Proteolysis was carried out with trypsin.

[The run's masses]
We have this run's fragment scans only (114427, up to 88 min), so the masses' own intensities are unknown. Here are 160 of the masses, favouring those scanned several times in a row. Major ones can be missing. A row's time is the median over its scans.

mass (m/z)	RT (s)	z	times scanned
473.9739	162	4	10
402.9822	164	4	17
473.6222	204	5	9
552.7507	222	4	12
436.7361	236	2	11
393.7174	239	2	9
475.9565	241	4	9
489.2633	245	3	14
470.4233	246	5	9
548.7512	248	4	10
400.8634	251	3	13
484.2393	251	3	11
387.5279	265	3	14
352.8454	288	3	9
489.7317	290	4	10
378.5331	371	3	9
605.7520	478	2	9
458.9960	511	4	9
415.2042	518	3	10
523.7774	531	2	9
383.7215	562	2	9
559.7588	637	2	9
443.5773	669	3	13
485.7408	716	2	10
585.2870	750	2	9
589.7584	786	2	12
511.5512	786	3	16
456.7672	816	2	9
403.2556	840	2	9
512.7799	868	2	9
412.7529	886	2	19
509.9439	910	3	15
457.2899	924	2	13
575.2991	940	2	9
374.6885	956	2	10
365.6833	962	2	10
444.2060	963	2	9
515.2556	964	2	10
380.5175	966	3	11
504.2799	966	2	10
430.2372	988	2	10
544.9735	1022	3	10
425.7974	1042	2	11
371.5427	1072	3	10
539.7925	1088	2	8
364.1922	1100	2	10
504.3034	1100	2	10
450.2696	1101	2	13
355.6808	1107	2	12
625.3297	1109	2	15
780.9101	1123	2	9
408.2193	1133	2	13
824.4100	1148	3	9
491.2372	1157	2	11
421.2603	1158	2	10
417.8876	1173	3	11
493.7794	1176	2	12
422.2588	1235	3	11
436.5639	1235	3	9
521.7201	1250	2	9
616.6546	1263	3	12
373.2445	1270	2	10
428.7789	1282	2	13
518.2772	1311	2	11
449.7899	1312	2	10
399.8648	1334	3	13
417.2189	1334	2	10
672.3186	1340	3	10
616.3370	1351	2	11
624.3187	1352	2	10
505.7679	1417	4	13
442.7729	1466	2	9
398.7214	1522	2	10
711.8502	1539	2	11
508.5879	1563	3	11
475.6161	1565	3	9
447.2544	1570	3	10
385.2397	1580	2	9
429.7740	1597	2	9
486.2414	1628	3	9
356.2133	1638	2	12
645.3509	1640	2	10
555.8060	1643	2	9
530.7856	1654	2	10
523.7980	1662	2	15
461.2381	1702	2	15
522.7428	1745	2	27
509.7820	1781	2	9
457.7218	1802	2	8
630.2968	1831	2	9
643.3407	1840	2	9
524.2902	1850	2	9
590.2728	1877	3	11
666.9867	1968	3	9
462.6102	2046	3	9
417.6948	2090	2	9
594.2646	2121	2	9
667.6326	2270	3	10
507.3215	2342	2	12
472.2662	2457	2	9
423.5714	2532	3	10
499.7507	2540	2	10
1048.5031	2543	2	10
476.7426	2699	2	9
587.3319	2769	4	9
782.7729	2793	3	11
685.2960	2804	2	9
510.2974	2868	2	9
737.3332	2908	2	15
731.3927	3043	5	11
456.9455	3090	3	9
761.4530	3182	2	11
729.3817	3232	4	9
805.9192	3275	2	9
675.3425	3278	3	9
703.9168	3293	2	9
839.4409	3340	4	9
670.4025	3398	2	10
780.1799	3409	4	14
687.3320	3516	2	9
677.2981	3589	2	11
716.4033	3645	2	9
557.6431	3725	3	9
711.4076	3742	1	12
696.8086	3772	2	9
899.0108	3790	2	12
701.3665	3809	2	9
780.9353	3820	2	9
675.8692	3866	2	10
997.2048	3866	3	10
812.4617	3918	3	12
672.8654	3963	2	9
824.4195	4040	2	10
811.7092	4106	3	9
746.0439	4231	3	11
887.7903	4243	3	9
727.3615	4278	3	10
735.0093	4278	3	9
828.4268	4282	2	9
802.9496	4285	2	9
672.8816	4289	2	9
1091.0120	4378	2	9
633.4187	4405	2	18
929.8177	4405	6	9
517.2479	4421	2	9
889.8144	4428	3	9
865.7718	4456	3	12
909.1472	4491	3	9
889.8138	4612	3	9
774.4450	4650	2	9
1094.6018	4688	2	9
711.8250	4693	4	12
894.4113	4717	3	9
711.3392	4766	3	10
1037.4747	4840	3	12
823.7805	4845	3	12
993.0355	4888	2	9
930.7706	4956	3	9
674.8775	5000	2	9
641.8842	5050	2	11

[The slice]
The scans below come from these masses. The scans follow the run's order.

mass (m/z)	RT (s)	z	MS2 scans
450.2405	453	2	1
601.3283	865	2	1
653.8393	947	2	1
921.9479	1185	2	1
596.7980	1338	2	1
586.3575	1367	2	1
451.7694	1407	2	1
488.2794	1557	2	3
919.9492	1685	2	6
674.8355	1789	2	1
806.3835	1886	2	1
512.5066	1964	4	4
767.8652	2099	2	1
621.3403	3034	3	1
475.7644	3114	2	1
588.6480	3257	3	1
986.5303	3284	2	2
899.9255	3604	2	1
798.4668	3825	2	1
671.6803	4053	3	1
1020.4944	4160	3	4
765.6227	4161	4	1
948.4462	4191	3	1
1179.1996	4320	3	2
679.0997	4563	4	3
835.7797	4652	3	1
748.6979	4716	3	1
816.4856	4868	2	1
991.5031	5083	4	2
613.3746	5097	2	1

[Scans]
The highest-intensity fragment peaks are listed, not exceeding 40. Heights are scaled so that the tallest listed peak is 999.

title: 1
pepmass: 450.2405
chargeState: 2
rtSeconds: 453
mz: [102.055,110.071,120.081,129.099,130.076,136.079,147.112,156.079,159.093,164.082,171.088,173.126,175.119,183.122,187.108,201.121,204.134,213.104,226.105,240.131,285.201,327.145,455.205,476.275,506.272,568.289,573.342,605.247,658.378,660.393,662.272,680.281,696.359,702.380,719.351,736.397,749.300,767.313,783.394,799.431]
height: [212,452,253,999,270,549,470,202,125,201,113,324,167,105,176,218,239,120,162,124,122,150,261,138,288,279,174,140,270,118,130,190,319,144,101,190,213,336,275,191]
Likeliest peptide: (+26)-HYGALQGK
Confidence: 0.85
Other contenders: anything else - 0.15
Peak labels: y1 (147.112); y2 (204.134); y6 (573.342); y7 (736.397); b1 (164.082); b2 (327.145); b4 (455.205); b5 (568.289); y2-NH3 (187.108); H immonium (110.071)

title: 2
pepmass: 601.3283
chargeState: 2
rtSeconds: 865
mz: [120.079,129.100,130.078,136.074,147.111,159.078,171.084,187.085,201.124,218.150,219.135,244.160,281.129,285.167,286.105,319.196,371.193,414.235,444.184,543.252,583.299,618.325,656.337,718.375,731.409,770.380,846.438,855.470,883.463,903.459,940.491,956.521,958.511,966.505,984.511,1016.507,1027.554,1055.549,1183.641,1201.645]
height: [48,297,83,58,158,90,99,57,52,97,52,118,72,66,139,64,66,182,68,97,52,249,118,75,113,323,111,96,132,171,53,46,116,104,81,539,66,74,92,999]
Likeliest peptide: RDGDVLNLTAK
Confidence: 0.99
Peak labels: y1 (147.111); y2 (218.150); y3 (319.196); b4 (444.184); b5 (543.252); b6 (656.337); b7 (770.380); b8 (883.463); b9 (984.511); b10 (1055.549); y2-NH3 (201.124); b9-H2O (966.505); a8 (855.470); a9 (956.521); a10 (1027.554)

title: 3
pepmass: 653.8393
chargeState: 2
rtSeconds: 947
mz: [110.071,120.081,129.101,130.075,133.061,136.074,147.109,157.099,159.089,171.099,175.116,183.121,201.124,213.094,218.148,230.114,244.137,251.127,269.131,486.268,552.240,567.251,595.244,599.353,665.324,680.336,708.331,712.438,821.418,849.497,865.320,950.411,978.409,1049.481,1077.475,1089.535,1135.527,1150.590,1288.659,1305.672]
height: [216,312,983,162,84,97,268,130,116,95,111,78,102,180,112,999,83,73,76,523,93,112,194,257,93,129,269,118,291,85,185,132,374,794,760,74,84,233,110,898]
Likeliest peptide: GVADDHILPGNAK
Confidence: 0.99
Peak labels: y2 (218.148); y5 (486.268); y6 (599.353); y7 (712.438); y8 (849.497); y11 (1150.590); b2 (157.099); b6 (595.244); b7 (708.331); b8 (821.418); b11 (1089.535); y2-NH3 (201.124); a2 (129.101); a6 (567.251); a7 (680.336); H immonium (110.071)

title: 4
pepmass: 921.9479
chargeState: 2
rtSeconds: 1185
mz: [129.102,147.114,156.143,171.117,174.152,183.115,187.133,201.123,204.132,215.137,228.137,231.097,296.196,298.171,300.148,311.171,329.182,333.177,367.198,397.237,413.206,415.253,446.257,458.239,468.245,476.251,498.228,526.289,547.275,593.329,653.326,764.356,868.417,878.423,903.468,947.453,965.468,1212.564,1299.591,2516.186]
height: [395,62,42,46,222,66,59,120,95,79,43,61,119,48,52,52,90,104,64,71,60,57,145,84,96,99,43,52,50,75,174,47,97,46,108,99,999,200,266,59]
Likeliest peptide: VTITESGW(kyn)PSQGQTYGK
Confidence: 0.90
Peak labels: y1 (147.114); y2 (204.132); y3 (367.198); y4 (468.245); y6 (653.326); y8 (868.417); y9 (965.468); y11 (1212.564); y12 (1299.591); b2 (201.123); b4 (415.253); b8 (878.423); y1-H2O (129.102); y7-NH3 (764.356); y9-H2O (947.453); b2-H2O (183.115); b3-H2O (296.196); b5-H2O (526.289); int TI (215.137); int TE (231.097); int PSQGQ (498.228)

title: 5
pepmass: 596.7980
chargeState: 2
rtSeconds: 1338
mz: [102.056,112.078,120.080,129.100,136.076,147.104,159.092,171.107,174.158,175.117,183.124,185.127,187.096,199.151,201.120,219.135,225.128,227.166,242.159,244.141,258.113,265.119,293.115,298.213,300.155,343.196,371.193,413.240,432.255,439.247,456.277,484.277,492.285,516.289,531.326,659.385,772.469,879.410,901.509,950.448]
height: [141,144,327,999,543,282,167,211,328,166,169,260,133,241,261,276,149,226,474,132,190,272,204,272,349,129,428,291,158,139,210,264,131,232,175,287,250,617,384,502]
Likeliest peptide: IQAPSWYGNR isolated at M+1
Confidence: 0.55
Other contenders: anything else - 0.45
Peak labels: y1 (175.117); y7 (879.410); y8 (950.448); Y immonium (136.076); W immonium (159.092)

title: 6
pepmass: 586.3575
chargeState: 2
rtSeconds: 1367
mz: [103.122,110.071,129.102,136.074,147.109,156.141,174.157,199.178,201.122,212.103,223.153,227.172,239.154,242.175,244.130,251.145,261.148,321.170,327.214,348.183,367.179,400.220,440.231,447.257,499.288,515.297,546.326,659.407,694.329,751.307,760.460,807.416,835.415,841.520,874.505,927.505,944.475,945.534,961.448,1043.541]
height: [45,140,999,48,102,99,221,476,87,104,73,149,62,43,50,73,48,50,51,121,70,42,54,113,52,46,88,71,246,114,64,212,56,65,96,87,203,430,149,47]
Likeliest peptide: LIANTLVVSNK
Confidence: 0.99
Peak labels: y3 (348.183); y4 (447.257); y5 (546.326); y6 (659.407); y7 (760.460); y8 (874.505); y9 (945.534); b2 (227.172); y1-H2O (129.102); y2-NH3 (244.130); a2 (199.178); int IANT (400.220)

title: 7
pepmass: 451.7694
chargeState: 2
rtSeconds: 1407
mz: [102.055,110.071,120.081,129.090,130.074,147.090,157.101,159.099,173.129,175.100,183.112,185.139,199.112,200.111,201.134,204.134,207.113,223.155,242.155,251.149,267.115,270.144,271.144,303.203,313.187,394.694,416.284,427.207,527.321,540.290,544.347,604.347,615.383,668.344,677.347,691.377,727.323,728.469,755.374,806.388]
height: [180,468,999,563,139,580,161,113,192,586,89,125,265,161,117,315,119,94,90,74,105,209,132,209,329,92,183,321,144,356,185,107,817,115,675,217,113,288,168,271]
Likeliest peptide: SSLAQLVGK
Confidence: 0.99
Peak labels: y2 (204.134); y3 (303.203); y4 (416.284); y5 (544.347); y6 (615.383); y7 (728.469); y5-NH3 (527.321); b3-H2O (270.144); int LAQ (313.187)

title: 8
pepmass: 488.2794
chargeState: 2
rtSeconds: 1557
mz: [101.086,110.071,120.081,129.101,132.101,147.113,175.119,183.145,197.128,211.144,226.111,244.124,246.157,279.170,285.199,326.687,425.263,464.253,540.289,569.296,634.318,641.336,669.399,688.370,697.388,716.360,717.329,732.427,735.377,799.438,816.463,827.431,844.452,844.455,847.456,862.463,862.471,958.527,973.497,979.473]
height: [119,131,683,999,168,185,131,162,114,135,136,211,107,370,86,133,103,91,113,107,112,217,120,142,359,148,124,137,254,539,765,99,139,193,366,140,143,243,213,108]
Likeliest peptide: KDDKPLFL
Confidence: 0.98
Peak labels: y1 (132.101); y2 (279.170); y6 (732.427); y7 (847.456); b6 (697.388); b7 (844.455); b7-NH3 (827.431); a7 (816.463); F immonium (120.081)

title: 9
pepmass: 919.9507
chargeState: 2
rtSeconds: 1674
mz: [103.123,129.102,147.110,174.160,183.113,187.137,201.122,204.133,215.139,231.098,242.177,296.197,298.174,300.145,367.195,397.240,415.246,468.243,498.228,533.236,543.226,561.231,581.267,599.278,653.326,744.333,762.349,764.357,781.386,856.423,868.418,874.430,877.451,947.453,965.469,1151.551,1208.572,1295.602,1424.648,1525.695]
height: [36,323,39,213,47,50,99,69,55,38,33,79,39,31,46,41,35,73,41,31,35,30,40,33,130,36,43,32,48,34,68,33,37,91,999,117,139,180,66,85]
Against scan 4, this peptide measures about 3.99 Da lighter. Recurring here: that scan's b2, y2, y3, y4, y6, y8 and y9. Moved by the same mass: scan 4's b8 to 874.430, y11 to 1208.572, y12 to 1295.602.
Likeliest peptide: VTITESGWPSQGQTYGK
Confidence: 0.99
Peak labels: y2 (204.133); y3 (367.195); y4 (468.243); y6 (653.326); y7 (781.386); y8 (868.418); y9 (965.469); y10 (1151.551); y11 (1208.572); y12 (1295.602); y13 (1424.648); y14 (1525.695); b2 (201.122); b8 (874.430); y1-H2O (129.102); y7-NH3 (764.357); y9-H2O (947.453); b2-H2O (183.113); b3-H2O (296.197); b4-H2O (397.240); b8-H2O (856.423); int TI (215.139); int TE (231.098); int PSQGQ (498.228); int PSQGQT (599.278)

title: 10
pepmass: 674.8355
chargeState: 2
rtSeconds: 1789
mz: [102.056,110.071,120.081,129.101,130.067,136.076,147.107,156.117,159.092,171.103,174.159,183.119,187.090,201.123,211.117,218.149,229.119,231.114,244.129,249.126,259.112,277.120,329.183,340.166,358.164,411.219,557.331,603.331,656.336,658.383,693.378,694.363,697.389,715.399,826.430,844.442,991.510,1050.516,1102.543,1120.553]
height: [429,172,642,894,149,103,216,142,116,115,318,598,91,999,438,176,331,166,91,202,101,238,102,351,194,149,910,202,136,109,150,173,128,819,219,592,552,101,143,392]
Likeliest peptide: EVEFEGTPLEAK
Confidence: 0.99
Peak labels: y2 (218.149); y5 (557.331); y6 (658.383); y7 (715.399); y8 (844.442); y9 (991.510); y10 (1120.553); b2 (229.119); b3 (358.164); y1-H2O (129.101); y3-H2O (329.183); y7-H2O (697.389); y8-H2O (826.430); y10-H2O (1102.543); a1 (102.056); a2 (201.123); int EF-CO (249.126); int EF (277.120); F immonium (120.081)

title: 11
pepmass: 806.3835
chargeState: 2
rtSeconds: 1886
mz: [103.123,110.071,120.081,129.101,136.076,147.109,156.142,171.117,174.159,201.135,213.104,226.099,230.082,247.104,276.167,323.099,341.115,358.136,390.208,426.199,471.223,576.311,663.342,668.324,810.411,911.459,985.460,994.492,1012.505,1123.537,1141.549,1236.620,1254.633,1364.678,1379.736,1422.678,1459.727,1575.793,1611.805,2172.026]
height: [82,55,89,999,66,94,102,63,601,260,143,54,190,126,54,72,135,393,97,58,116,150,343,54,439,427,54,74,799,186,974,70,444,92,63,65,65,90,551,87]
Likeliest peptide: DNQLETTFSSVNTR
Confidence: 0.99
Peak labels: y2 (276.167); y3 (390.208); y5 (576.311); y6 (663.342); y7 (810.411); y8 (911.459); y9 (1012.505); y10 (1141.549); y11 (1254.633); b3 (358.136); b4 (471.223); y9-H2O (994.492); y10-H2O (1123.537); y11-H2O (1236.620); y12-H2O (1364.678); F immonium (120.081)

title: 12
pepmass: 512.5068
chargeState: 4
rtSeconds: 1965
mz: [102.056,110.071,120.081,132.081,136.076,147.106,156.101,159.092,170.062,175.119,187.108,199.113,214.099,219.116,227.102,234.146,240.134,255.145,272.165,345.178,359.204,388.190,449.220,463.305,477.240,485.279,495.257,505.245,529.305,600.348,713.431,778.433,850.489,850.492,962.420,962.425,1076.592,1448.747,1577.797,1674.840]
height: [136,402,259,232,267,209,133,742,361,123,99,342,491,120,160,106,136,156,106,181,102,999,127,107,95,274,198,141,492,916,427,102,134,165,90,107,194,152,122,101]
Likeliest peptide: WWPEDEKPEHLAGISPR
Confidence: 0.99
Peak labels: y1 (175.119); y3 (359.204); y5 (529.305); y6 (600.348); y7 (713.431); y8 (850.489); y10 (1076.592); y13 (1448.747); y14 (1577.797); y15 (1674.840); y2-NH3 (255.145); int PE (227.102); E immonium (102.056); H immonium (110.071); W immonium (159.092)

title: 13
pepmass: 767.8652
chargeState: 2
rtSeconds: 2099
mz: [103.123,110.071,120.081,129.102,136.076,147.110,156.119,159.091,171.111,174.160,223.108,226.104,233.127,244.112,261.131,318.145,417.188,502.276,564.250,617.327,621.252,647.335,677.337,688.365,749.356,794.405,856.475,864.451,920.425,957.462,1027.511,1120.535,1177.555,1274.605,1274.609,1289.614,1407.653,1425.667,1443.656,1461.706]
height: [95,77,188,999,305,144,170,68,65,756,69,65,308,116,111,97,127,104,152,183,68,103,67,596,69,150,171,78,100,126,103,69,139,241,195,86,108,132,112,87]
Likeliest peptide: PYPGYYFTGDGVAK
Confidence: 0.90
Peak labels: y7 (647.335); y8 (794.405); y9 (957.462); y10 (1120.535); y11 (1177.555); y12 (1274.605); y1-H2O (129.102); a2 (233.127); int YPG (318.145); F immonium (120.081); Y immonium (136.076)

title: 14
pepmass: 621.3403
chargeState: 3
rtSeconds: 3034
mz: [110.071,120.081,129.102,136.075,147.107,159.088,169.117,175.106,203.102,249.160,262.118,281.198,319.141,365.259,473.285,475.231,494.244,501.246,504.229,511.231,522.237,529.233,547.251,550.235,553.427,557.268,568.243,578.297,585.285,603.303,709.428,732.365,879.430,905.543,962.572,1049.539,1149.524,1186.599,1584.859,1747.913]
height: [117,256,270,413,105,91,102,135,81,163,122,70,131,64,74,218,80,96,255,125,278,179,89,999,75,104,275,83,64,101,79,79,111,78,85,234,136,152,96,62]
Likeliest peptide: IYALITHGIFSGDALNR isolated at M+1
Confidence: 0.90
Peak labels: y4 (473.285); y7 (732.365); y8 (879.430); y10 (1049.539); y11 (1186.599); y15 (1584.859); y16 (1747.913); y11-NH3++ (585.285); a2 (249.160); H immonium (110.071); F immonium (120.081); Y immonium (136.075)

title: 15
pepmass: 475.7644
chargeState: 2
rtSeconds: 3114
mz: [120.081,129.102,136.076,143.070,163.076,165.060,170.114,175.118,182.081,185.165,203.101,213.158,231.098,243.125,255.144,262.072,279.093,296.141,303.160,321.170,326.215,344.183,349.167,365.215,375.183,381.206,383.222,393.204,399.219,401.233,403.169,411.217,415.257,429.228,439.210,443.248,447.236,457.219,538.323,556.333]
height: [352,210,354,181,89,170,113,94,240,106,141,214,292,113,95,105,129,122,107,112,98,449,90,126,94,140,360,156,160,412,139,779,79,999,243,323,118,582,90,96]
Likeliest peptide: TELVLVNY
Confidence: 0.98
Peak labels: y1 (182.081); b2 (231.098); b3 (344.183); b4 (443.248); b5 (556.333); y2-NH3 (279.093); b5-H2O (538.323); a2 (203.101); a4 (415.257); Y immonium (136.076)

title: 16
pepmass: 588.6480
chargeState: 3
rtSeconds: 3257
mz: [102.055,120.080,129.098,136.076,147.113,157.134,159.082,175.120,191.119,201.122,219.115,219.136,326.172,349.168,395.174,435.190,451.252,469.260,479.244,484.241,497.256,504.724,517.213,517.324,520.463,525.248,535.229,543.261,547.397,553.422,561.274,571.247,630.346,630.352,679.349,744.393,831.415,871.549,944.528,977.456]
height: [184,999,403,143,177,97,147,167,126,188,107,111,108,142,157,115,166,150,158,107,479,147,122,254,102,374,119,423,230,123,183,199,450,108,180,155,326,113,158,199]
Likeliest peptide: ASEFAISLLSNPEVASK isolated at M+1
Confidence: 0.85
Other contenders: anything else - 0.15
Peak labels: y1 (147.113); y6 (630.346); y7 (744.393); y8 (831.415); b4 (435.190); int PEV (326.172); int PEVAS (484.241); E immonium (102.055); F immonium (120.080)

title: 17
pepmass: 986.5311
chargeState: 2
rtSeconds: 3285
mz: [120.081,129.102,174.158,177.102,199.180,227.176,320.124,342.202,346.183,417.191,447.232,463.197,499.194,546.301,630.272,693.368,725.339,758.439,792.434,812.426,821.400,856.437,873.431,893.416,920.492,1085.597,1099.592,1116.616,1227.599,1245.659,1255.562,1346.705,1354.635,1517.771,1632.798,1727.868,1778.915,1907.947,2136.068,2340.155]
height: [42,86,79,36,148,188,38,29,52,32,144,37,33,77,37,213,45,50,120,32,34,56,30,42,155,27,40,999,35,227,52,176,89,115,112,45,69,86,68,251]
Likeliest peptide: ILLDGNTEPVQVFVTGNR
Confidence: 0.99
Peak labels: y3 (346.183); y4 (447.232); y5 (546.301); y6 (693.368); y7 (792.434); y8 (920.492); y10 (1116.616); y11 (1245.659); y12 (1346.705); y14 (1517.771); y15 (1632.798); b2 (227.176); b8 (856.437); y10-NH3 (1099.592); y16-H2O (1727.868); a2 (199.180); int LLD (342.202); F immonium (120.081)

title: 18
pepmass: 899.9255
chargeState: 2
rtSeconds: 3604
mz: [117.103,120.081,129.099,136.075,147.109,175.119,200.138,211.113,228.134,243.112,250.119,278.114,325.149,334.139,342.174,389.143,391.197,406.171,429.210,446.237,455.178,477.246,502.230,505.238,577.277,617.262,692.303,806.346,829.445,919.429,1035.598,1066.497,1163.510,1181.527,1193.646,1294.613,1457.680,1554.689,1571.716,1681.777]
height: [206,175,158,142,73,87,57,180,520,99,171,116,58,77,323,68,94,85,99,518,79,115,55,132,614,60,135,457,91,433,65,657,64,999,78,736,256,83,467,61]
Likeliest peptide: VQNYLDFLNDMPSSR
Confidence: 0.99
Peak labels: y1 (175.119); y4 (446.237); y5 (577.277); y6 (692.303); y7 (806.346); y8 (919.429); y9 (1066.497); y10 (1181.527); y11 (1294.613); y12 (1457.680); y13 (1571.716); b2 (228.134); b3 (342.174); b4 (505.238); y4-NH3 (429.210); y10-H2O (1163.510); y13-NH3 (1554.689); y14-H2O (1681.777); b3-NH3 (325.149); a2 (200.138); a4 (477.246); int NY-CO (250.119); int NY (278.114); int NYL (391.197); int QNY (406.171); F immonium (120.081); Y immonium (136.075)

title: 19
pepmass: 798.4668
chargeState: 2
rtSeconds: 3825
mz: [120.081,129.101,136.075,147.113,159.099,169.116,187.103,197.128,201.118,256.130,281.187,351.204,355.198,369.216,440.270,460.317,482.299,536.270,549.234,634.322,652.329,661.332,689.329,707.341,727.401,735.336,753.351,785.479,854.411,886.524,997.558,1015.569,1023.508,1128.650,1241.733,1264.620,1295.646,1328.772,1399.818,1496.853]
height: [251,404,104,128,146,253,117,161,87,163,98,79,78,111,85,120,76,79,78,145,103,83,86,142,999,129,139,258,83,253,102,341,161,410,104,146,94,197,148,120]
Likeliest peptide: VPASLLETPIDLSLK
Confidence: 0.99
Peak labels: y1 (147.113); y4 (460.317); y7 (785.479); y8 (886.524); y9 (1015.569); y10 (1128.650); y11 (1241.733); y12 (1328.772); y13 (1399.818); y14 (1496.853); b2 (197.128); b4 (355.198); y9-H2O (997.558); int PAS (256.130); int PASL (369.216); int PASLL (482.299)

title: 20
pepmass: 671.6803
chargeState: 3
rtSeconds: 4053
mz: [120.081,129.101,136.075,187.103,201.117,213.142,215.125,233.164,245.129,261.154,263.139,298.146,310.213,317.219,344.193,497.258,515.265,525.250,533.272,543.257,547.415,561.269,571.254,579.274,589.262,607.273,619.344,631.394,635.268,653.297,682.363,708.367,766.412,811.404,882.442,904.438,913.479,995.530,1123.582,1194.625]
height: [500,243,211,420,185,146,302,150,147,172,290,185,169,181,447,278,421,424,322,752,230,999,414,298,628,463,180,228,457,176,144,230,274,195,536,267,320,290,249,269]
Likeliest peptide: GSGEFLNLAQIAEELQHR isolated at M+1
Confidence: 0.90
Peak labels: y5 (682.363); y6 (811.404); y7 (882.442); y8 (995.530); y9 (1123.582); y10 (1194.625); F immonium (120.081)

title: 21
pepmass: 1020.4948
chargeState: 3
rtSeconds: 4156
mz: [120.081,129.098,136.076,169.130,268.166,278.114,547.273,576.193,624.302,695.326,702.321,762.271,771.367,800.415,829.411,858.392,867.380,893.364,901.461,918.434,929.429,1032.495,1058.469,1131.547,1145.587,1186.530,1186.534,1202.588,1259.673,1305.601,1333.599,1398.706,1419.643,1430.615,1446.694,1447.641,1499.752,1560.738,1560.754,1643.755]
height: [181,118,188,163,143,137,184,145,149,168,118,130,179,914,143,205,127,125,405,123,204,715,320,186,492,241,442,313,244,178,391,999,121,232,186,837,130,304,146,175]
Likeliest peptide: PGAGFQHYAEQFNLTPVAVNFFYAENK
Confidence: 0.99
Peak labels: y5 (624.302); y6 (771.367); y7 (918.434); y9 (1131.547); y10 (1202.588); y12 (1398.706); y13 (1499.752); b7 (695.326); b8 (858.392); b9 (929.429); b10 (1058.469); b11 (1186.530); b12 (1333.599); b13 (1447.641); b14 (1560.738); b13-NH3 (1430.615); b15-H2O (1643.755); a12 (1305.601); a13 (1419.643); int PVA (268.166); F immonium (120.081); Y immonium (136.076)

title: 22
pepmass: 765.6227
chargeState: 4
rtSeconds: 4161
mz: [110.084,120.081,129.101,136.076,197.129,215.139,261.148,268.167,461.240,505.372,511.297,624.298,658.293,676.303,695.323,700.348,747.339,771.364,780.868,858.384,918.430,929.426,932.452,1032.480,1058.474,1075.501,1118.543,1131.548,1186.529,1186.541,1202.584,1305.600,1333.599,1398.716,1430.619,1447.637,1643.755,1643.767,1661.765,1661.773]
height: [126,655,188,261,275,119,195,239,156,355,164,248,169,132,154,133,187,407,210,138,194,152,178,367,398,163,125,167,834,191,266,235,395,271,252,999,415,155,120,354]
Same neutral mass as scan 21, in a different charge state and at about the same time. The peaks in common include that scan's b12, b13, y5, y6, y7, y9, y10 and y12.
Likeliest peptide: PGAGFQHYAEQFNLTPVAVNFFYAENK
Confidence: 0.99
Peak labels: y4 (461.240); y5 (624.298); y6 (771.364); y7 (918.430); y8 (1032.480); y9 (1131.548); y10 (1202.584); y12 (1398.716); b7 (695.323); b8 (858.384); b9 (929.426); b10 (1058.474); b11 (1186.529); b12 (1333.599); b13 (1447.637); b14++ (780.868); b15 (1661.773); y1-H2O (129.101); b12-H2O++ (658.293); b13-NH3 (1430.619); b15-H2O (1643.755); a12 (1305.600); int PV (197.129); int LT (215.139); int PVA (268.167); F immonium (120.081); Y immonium (136.076)

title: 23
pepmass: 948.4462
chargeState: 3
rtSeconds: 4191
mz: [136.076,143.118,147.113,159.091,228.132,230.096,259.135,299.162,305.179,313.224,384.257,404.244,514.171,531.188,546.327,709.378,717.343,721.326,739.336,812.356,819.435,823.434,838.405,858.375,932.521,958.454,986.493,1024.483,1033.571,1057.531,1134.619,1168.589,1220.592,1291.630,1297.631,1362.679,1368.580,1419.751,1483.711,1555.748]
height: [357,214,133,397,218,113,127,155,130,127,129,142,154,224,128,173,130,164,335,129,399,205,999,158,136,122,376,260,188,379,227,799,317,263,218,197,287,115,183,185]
Likeliest peptide: HQDTGSLVWNDDLAAYAYNYAQSLK
Confidence: 0.99
Peak labels: y1 (147.113); y5 (546.327); y7 (823.434); y8 (986.493); y9 (1057.531); y10 (1220.592); y11 (1291.630); y12 (1362.679); b7 (739.336); b8 (838.405); b9 (1024.483); b12 (1368.580); b7-H2O (721.326); Y immonium (136.076); W immonium (159.091)
Probably co-isolated: IDTFGDLTTIGGAMVVTGK/2 at m/z 948.49, with y3 (305.179); y9 (819.435); y10 (932.521); y11 (1033.571); y12 (1134.619); y15 (1419.751)

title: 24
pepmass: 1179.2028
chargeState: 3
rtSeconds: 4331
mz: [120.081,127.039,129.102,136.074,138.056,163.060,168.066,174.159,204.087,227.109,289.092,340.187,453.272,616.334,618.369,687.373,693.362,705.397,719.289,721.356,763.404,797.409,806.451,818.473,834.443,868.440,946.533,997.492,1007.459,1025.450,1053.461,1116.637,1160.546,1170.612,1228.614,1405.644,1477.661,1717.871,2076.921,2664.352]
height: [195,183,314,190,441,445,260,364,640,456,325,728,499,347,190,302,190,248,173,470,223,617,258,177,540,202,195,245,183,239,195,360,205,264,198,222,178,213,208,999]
Likeliest peptide: not identified

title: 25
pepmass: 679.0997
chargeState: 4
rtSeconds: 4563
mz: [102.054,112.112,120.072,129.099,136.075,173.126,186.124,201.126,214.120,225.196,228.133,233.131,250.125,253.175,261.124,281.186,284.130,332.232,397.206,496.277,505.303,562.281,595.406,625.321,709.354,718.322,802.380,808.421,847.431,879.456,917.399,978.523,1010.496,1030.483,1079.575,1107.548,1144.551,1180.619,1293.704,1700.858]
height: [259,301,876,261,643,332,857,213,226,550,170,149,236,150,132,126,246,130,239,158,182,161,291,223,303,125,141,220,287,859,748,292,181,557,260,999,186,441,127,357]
Likeliest peptide: LSFTHDTDILNYLTTVGLFDDGKK
Confidence: 0.99
Peak labels: y3 (332.232); y5 (562.281); y6 (709.354); y8 (879.456); y9 (978.523); y10 (1079.575); y11 (1180.619); y12 (1293.704); b2 (201.126); b7 (802.380); b8 (917.399); b9 (1030.483); a2 (173.126); Y immonium (136.075)

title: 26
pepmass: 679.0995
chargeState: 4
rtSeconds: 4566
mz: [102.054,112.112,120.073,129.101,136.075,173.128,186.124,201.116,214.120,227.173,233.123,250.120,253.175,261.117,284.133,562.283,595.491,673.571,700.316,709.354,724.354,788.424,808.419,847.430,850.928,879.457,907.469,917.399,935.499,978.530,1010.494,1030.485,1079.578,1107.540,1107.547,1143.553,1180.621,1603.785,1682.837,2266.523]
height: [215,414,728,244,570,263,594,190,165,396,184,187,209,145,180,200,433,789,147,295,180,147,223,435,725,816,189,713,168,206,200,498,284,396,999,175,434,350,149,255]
Same precursor as scan 25 and at about the same time. The peaks in common include that scan's b8, b9, y5, y6, y8, y9, y10 and y11.
Likeliest peptide: LSFTHDTDILNYLTTVGLFDDGKK
Confidence: 0.90
Peak labels: y5 (562.283); y6 (709.354); y8 (879.457); y9 (978.530); y10 (1079.578); y11 (1180.621); b8 (917.399); b9 (1030.485); y1-H2O (129.101); a2 (173.128); Y immonium (136.075)

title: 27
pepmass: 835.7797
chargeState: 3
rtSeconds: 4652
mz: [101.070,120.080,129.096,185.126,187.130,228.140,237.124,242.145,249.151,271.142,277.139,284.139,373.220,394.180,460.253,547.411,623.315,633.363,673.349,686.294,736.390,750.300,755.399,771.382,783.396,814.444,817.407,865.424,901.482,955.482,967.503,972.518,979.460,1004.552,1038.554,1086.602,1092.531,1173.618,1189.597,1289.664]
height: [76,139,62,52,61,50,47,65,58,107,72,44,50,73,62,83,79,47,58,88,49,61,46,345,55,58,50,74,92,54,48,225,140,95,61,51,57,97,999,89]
Likeliest peptide: FAIDQ(deam)VVEALKVPLNNQYSPTR isolated at M+2
Confidence: 0.50
Other contenders: FAIDQVVEALKVPLNNQYSPTR isolated at M+3 - 0.35
Peak labels, taking the likeliest candidate: y3 (373.220); y4 (460.253); y5 (623.315); y7 (865.424); y8 (979.460); y10 (1189.597); Q immonium (101.070); F immonium (120.080)

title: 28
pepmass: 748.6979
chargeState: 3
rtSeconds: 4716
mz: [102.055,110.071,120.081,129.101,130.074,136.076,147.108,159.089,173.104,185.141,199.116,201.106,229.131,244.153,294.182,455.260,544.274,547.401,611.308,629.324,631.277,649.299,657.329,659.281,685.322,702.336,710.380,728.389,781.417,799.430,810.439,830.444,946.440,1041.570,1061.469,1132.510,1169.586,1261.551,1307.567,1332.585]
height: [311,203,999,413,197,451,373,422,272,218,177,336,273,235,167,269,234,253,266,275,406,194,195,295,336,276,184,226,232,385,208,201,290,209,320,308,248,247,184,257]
Likeliest peptide: SQGLATAVAIAEADSWESYFK
Confidence: 0.99
Peak labels: y2 (294.182); y3++ (229.131); y4 (544.274); y7 (946.440); y8 (1061.469); y9 (1132.510); y10 (1261.551); y10++ (631.277); y11 (1332.585); b7 (629.324); b8 (728.389); b9 (799.430); b7-H2O (611.308); b8-H2O (710.380); b9-H2O (781.417); E immonium (102.055); F immonium (120.081); Y immonium (136.076)

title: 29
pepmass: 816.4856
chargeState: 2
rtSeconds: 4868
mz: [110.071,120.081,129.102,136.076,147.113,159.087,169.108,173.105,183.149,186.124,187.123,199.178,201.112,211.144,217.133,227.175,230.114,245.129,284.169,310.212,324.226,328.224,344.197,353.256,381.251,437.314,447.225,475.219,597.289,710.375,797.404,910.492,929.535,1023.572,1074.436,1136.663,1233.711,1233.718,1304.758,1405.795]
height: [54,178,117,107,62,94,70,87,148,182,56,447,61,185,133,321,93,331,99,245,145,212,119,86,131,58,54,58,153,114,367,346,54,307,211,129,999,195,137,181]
Likeliest peptide: LLTAPLLLSLYEASK
Confidence: 0.99
Peak labels: y1 (147.113); y5 (597.289); y6 (710.375); y7 (797.404); y8 (910.492); y9 (1023.572); y10 (1136.663); y11 (1233.711); y12 (1304.758); y13 (1405.795); b2 (227.175); b3 (328.224); y1-H2O (129.102); b3-H2O (310.212); b4-H2O (381.251); a2 (199.178); int PL-CO (183.149); int PL (211.144); int PLL (324.226); int PLLL (437.314); Y immonium (136.076)

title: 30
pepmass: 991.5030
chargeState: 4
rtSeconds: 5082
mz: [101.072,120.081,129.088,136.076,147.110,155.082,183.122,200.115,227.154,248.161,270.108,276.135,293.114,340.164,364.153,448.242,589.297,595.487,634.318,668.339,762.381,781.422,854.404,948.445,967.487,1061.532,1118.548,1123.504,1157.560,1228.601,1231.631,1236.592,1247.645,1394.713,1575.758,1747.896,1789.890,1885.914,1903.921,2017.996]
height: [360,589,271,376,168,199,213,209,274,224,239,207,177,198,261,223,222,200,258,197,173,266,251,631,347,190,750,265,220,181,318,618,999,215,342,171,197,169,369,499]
Likeliest peptide: GPDPEVYVHEIPGGQLTNLLFQAQQLGLGEQWAETK
Confidence: 0.90
Peak labels: y2 (248.161); y4 (448.242); y5 (634.318); y6 (762.381); y8 (948.445); y9 (1061.532); y10 (1118.548); y11 (1231.631); b2 (155.082); b3 (270.108); b10 (1123.504); b11 (1236.592); b15 (1575.758); b17 (1789.890); b18 (1903.921); b18-H2O (1885.914); int FQ (276.135); int PGGQ (340.164); Q immonium (101.072); F immonium (120.081); Y immonium (136.076)

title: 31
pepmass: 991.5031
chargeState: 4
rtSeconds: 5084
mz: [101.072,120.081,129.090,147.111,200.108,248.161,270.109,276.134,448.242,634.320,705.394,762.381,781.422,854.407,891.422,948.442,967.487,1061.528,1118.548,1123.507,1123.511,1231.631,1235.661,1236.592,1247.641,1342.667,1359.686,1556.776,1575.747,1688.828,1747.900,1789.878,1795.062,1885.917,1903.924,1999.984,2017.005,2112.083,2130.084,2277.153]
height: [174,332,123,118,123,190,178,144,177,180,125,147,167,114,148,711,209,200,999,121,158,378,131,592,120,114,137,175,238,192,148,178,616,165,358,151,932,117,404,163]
The same precursor as scan 30 and at about the same time. The peaks in common include scan 30's y2, y4, y5, y6, y8, y9, y10 and y11.
Likeliest peptide: GPDPEVYVHEIPGGQLTNLLFQAQQLGLGEQWAETK
Confidence: 0.99
Peak labels: y1 (147.111); y2 (248.161); y4 (448.242); y5 (634.320); y6 (762.381); y7 (891.422); y8 (948.442); y9 (1061.528); y10 (1118.548); y11 (1231.631); y12 (1359.686); b3 (270.109); b10 (1123.507); b11 (1236.592); b15 (1575.747); b16 (1688.828); b17 (1789.878); b18 (1903.924); b19 (2017.005); b20 (2130.084); b21 (2277.153); y12-NH3 (1342.667); b18-H2O (1885.917); b19-NH3 (1999.984); b20-H2O (2112.083); int FQ (276.134); Q immonium (101.072); F immonium (120.081)

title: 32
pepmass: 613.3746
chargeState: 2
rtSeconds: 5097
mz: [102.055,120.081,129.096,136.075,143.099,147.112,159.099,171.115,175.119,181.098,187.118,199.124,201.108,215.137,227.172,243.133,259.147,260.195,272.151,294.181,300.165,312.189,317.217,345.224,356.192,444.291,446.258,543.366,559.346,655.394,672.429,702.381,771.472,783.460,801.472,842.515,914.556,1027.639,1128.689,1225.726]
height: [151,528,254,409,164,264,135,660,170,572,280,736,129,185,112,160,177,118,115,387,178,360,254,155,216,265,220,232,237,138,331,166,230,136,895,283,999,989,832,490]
Likeliest peptide: PTLIELLEGLK
Confidence: 0.99
Peak labels: y1 (147.112); y2 (260.195); y3 (317.217); y4 (446.258); y5 (559.346); y6 (672.429); y7 (801.472); y8 (914.556); y9 (1027.639); y10 (1128.689); b3 (312.189); y6-NH3 (655.394); y7-H2O (783.460); b2-H2O (181.098); b3-H2O (294.181); a2 (171.115); int TL (215.137); int IE (243.133); E immonium (102.055)

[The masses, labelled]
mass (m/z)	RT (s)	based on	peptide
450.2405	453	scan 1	(+26)-HYGALQGK
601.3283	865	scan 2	RDGDVLNLTAK
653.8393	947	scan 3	GVADDHILPGNAK
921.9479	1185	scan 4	VTITESGW(kyn)PSQGQTYGK
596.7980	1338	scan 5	IQAPSWYGNR isolated at M+1 (uncertain)
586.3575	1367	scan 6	LIANTLVVSNK
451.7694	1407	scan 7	SSLAQLVGK
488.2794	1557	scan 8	KDDKPLFL
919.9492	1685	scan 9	VTITESGWPSQGQTYGK
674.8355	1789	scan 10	EVEFEGTPLEAK
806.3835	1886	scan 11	DNQLETTFSSVNTR
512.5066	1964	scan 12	WWPEDEKPEHLAGISPR
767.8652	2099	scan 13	PYPGYYFTGDGVAK
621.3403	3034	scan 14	IYALITHGIFSGDALNR isolated at M+1
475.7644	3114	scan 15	TELVLVNY
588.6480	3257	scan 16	ASEFAISLLSNPEVASK isolated at M+1
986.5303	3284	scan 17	ILLDGNTEPVQVFVTGNR
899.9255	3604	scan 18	VQNYLDFLNDMPSSR
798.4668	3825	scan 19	VPASLLETPIDLSLK
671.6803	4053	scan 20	GSGEFLNLAQIAEELQHR isolated at M+1
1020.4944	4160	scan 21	PGAGFQHYAEQFNLTPVAVNFFYAENK
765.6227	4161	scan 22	PGAGFQHYAEQFNLTPVAVNFFYAENK
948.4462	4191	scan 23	HQDTGSLVWNDDLAAYAYNYAQSLK
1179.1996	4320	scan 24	not assigned
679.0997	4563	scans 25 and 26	LSFTHDTDILNYLTTVGLFDDGKK
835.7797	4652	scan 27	FAIDQ(deam)VVEALKVPLNNQYSPTR isolated at M+2 (uncertain)
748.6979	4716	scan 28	SQGLATAVAIAEADSWESYFK
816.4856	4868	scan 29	LLTAPLLLSLYEASK
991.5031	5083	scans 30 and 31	GPDPEVYVHEIPGGQLTNLLFQAQQLGLGEQWAETK
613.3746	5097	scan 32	PTLIELLEGLK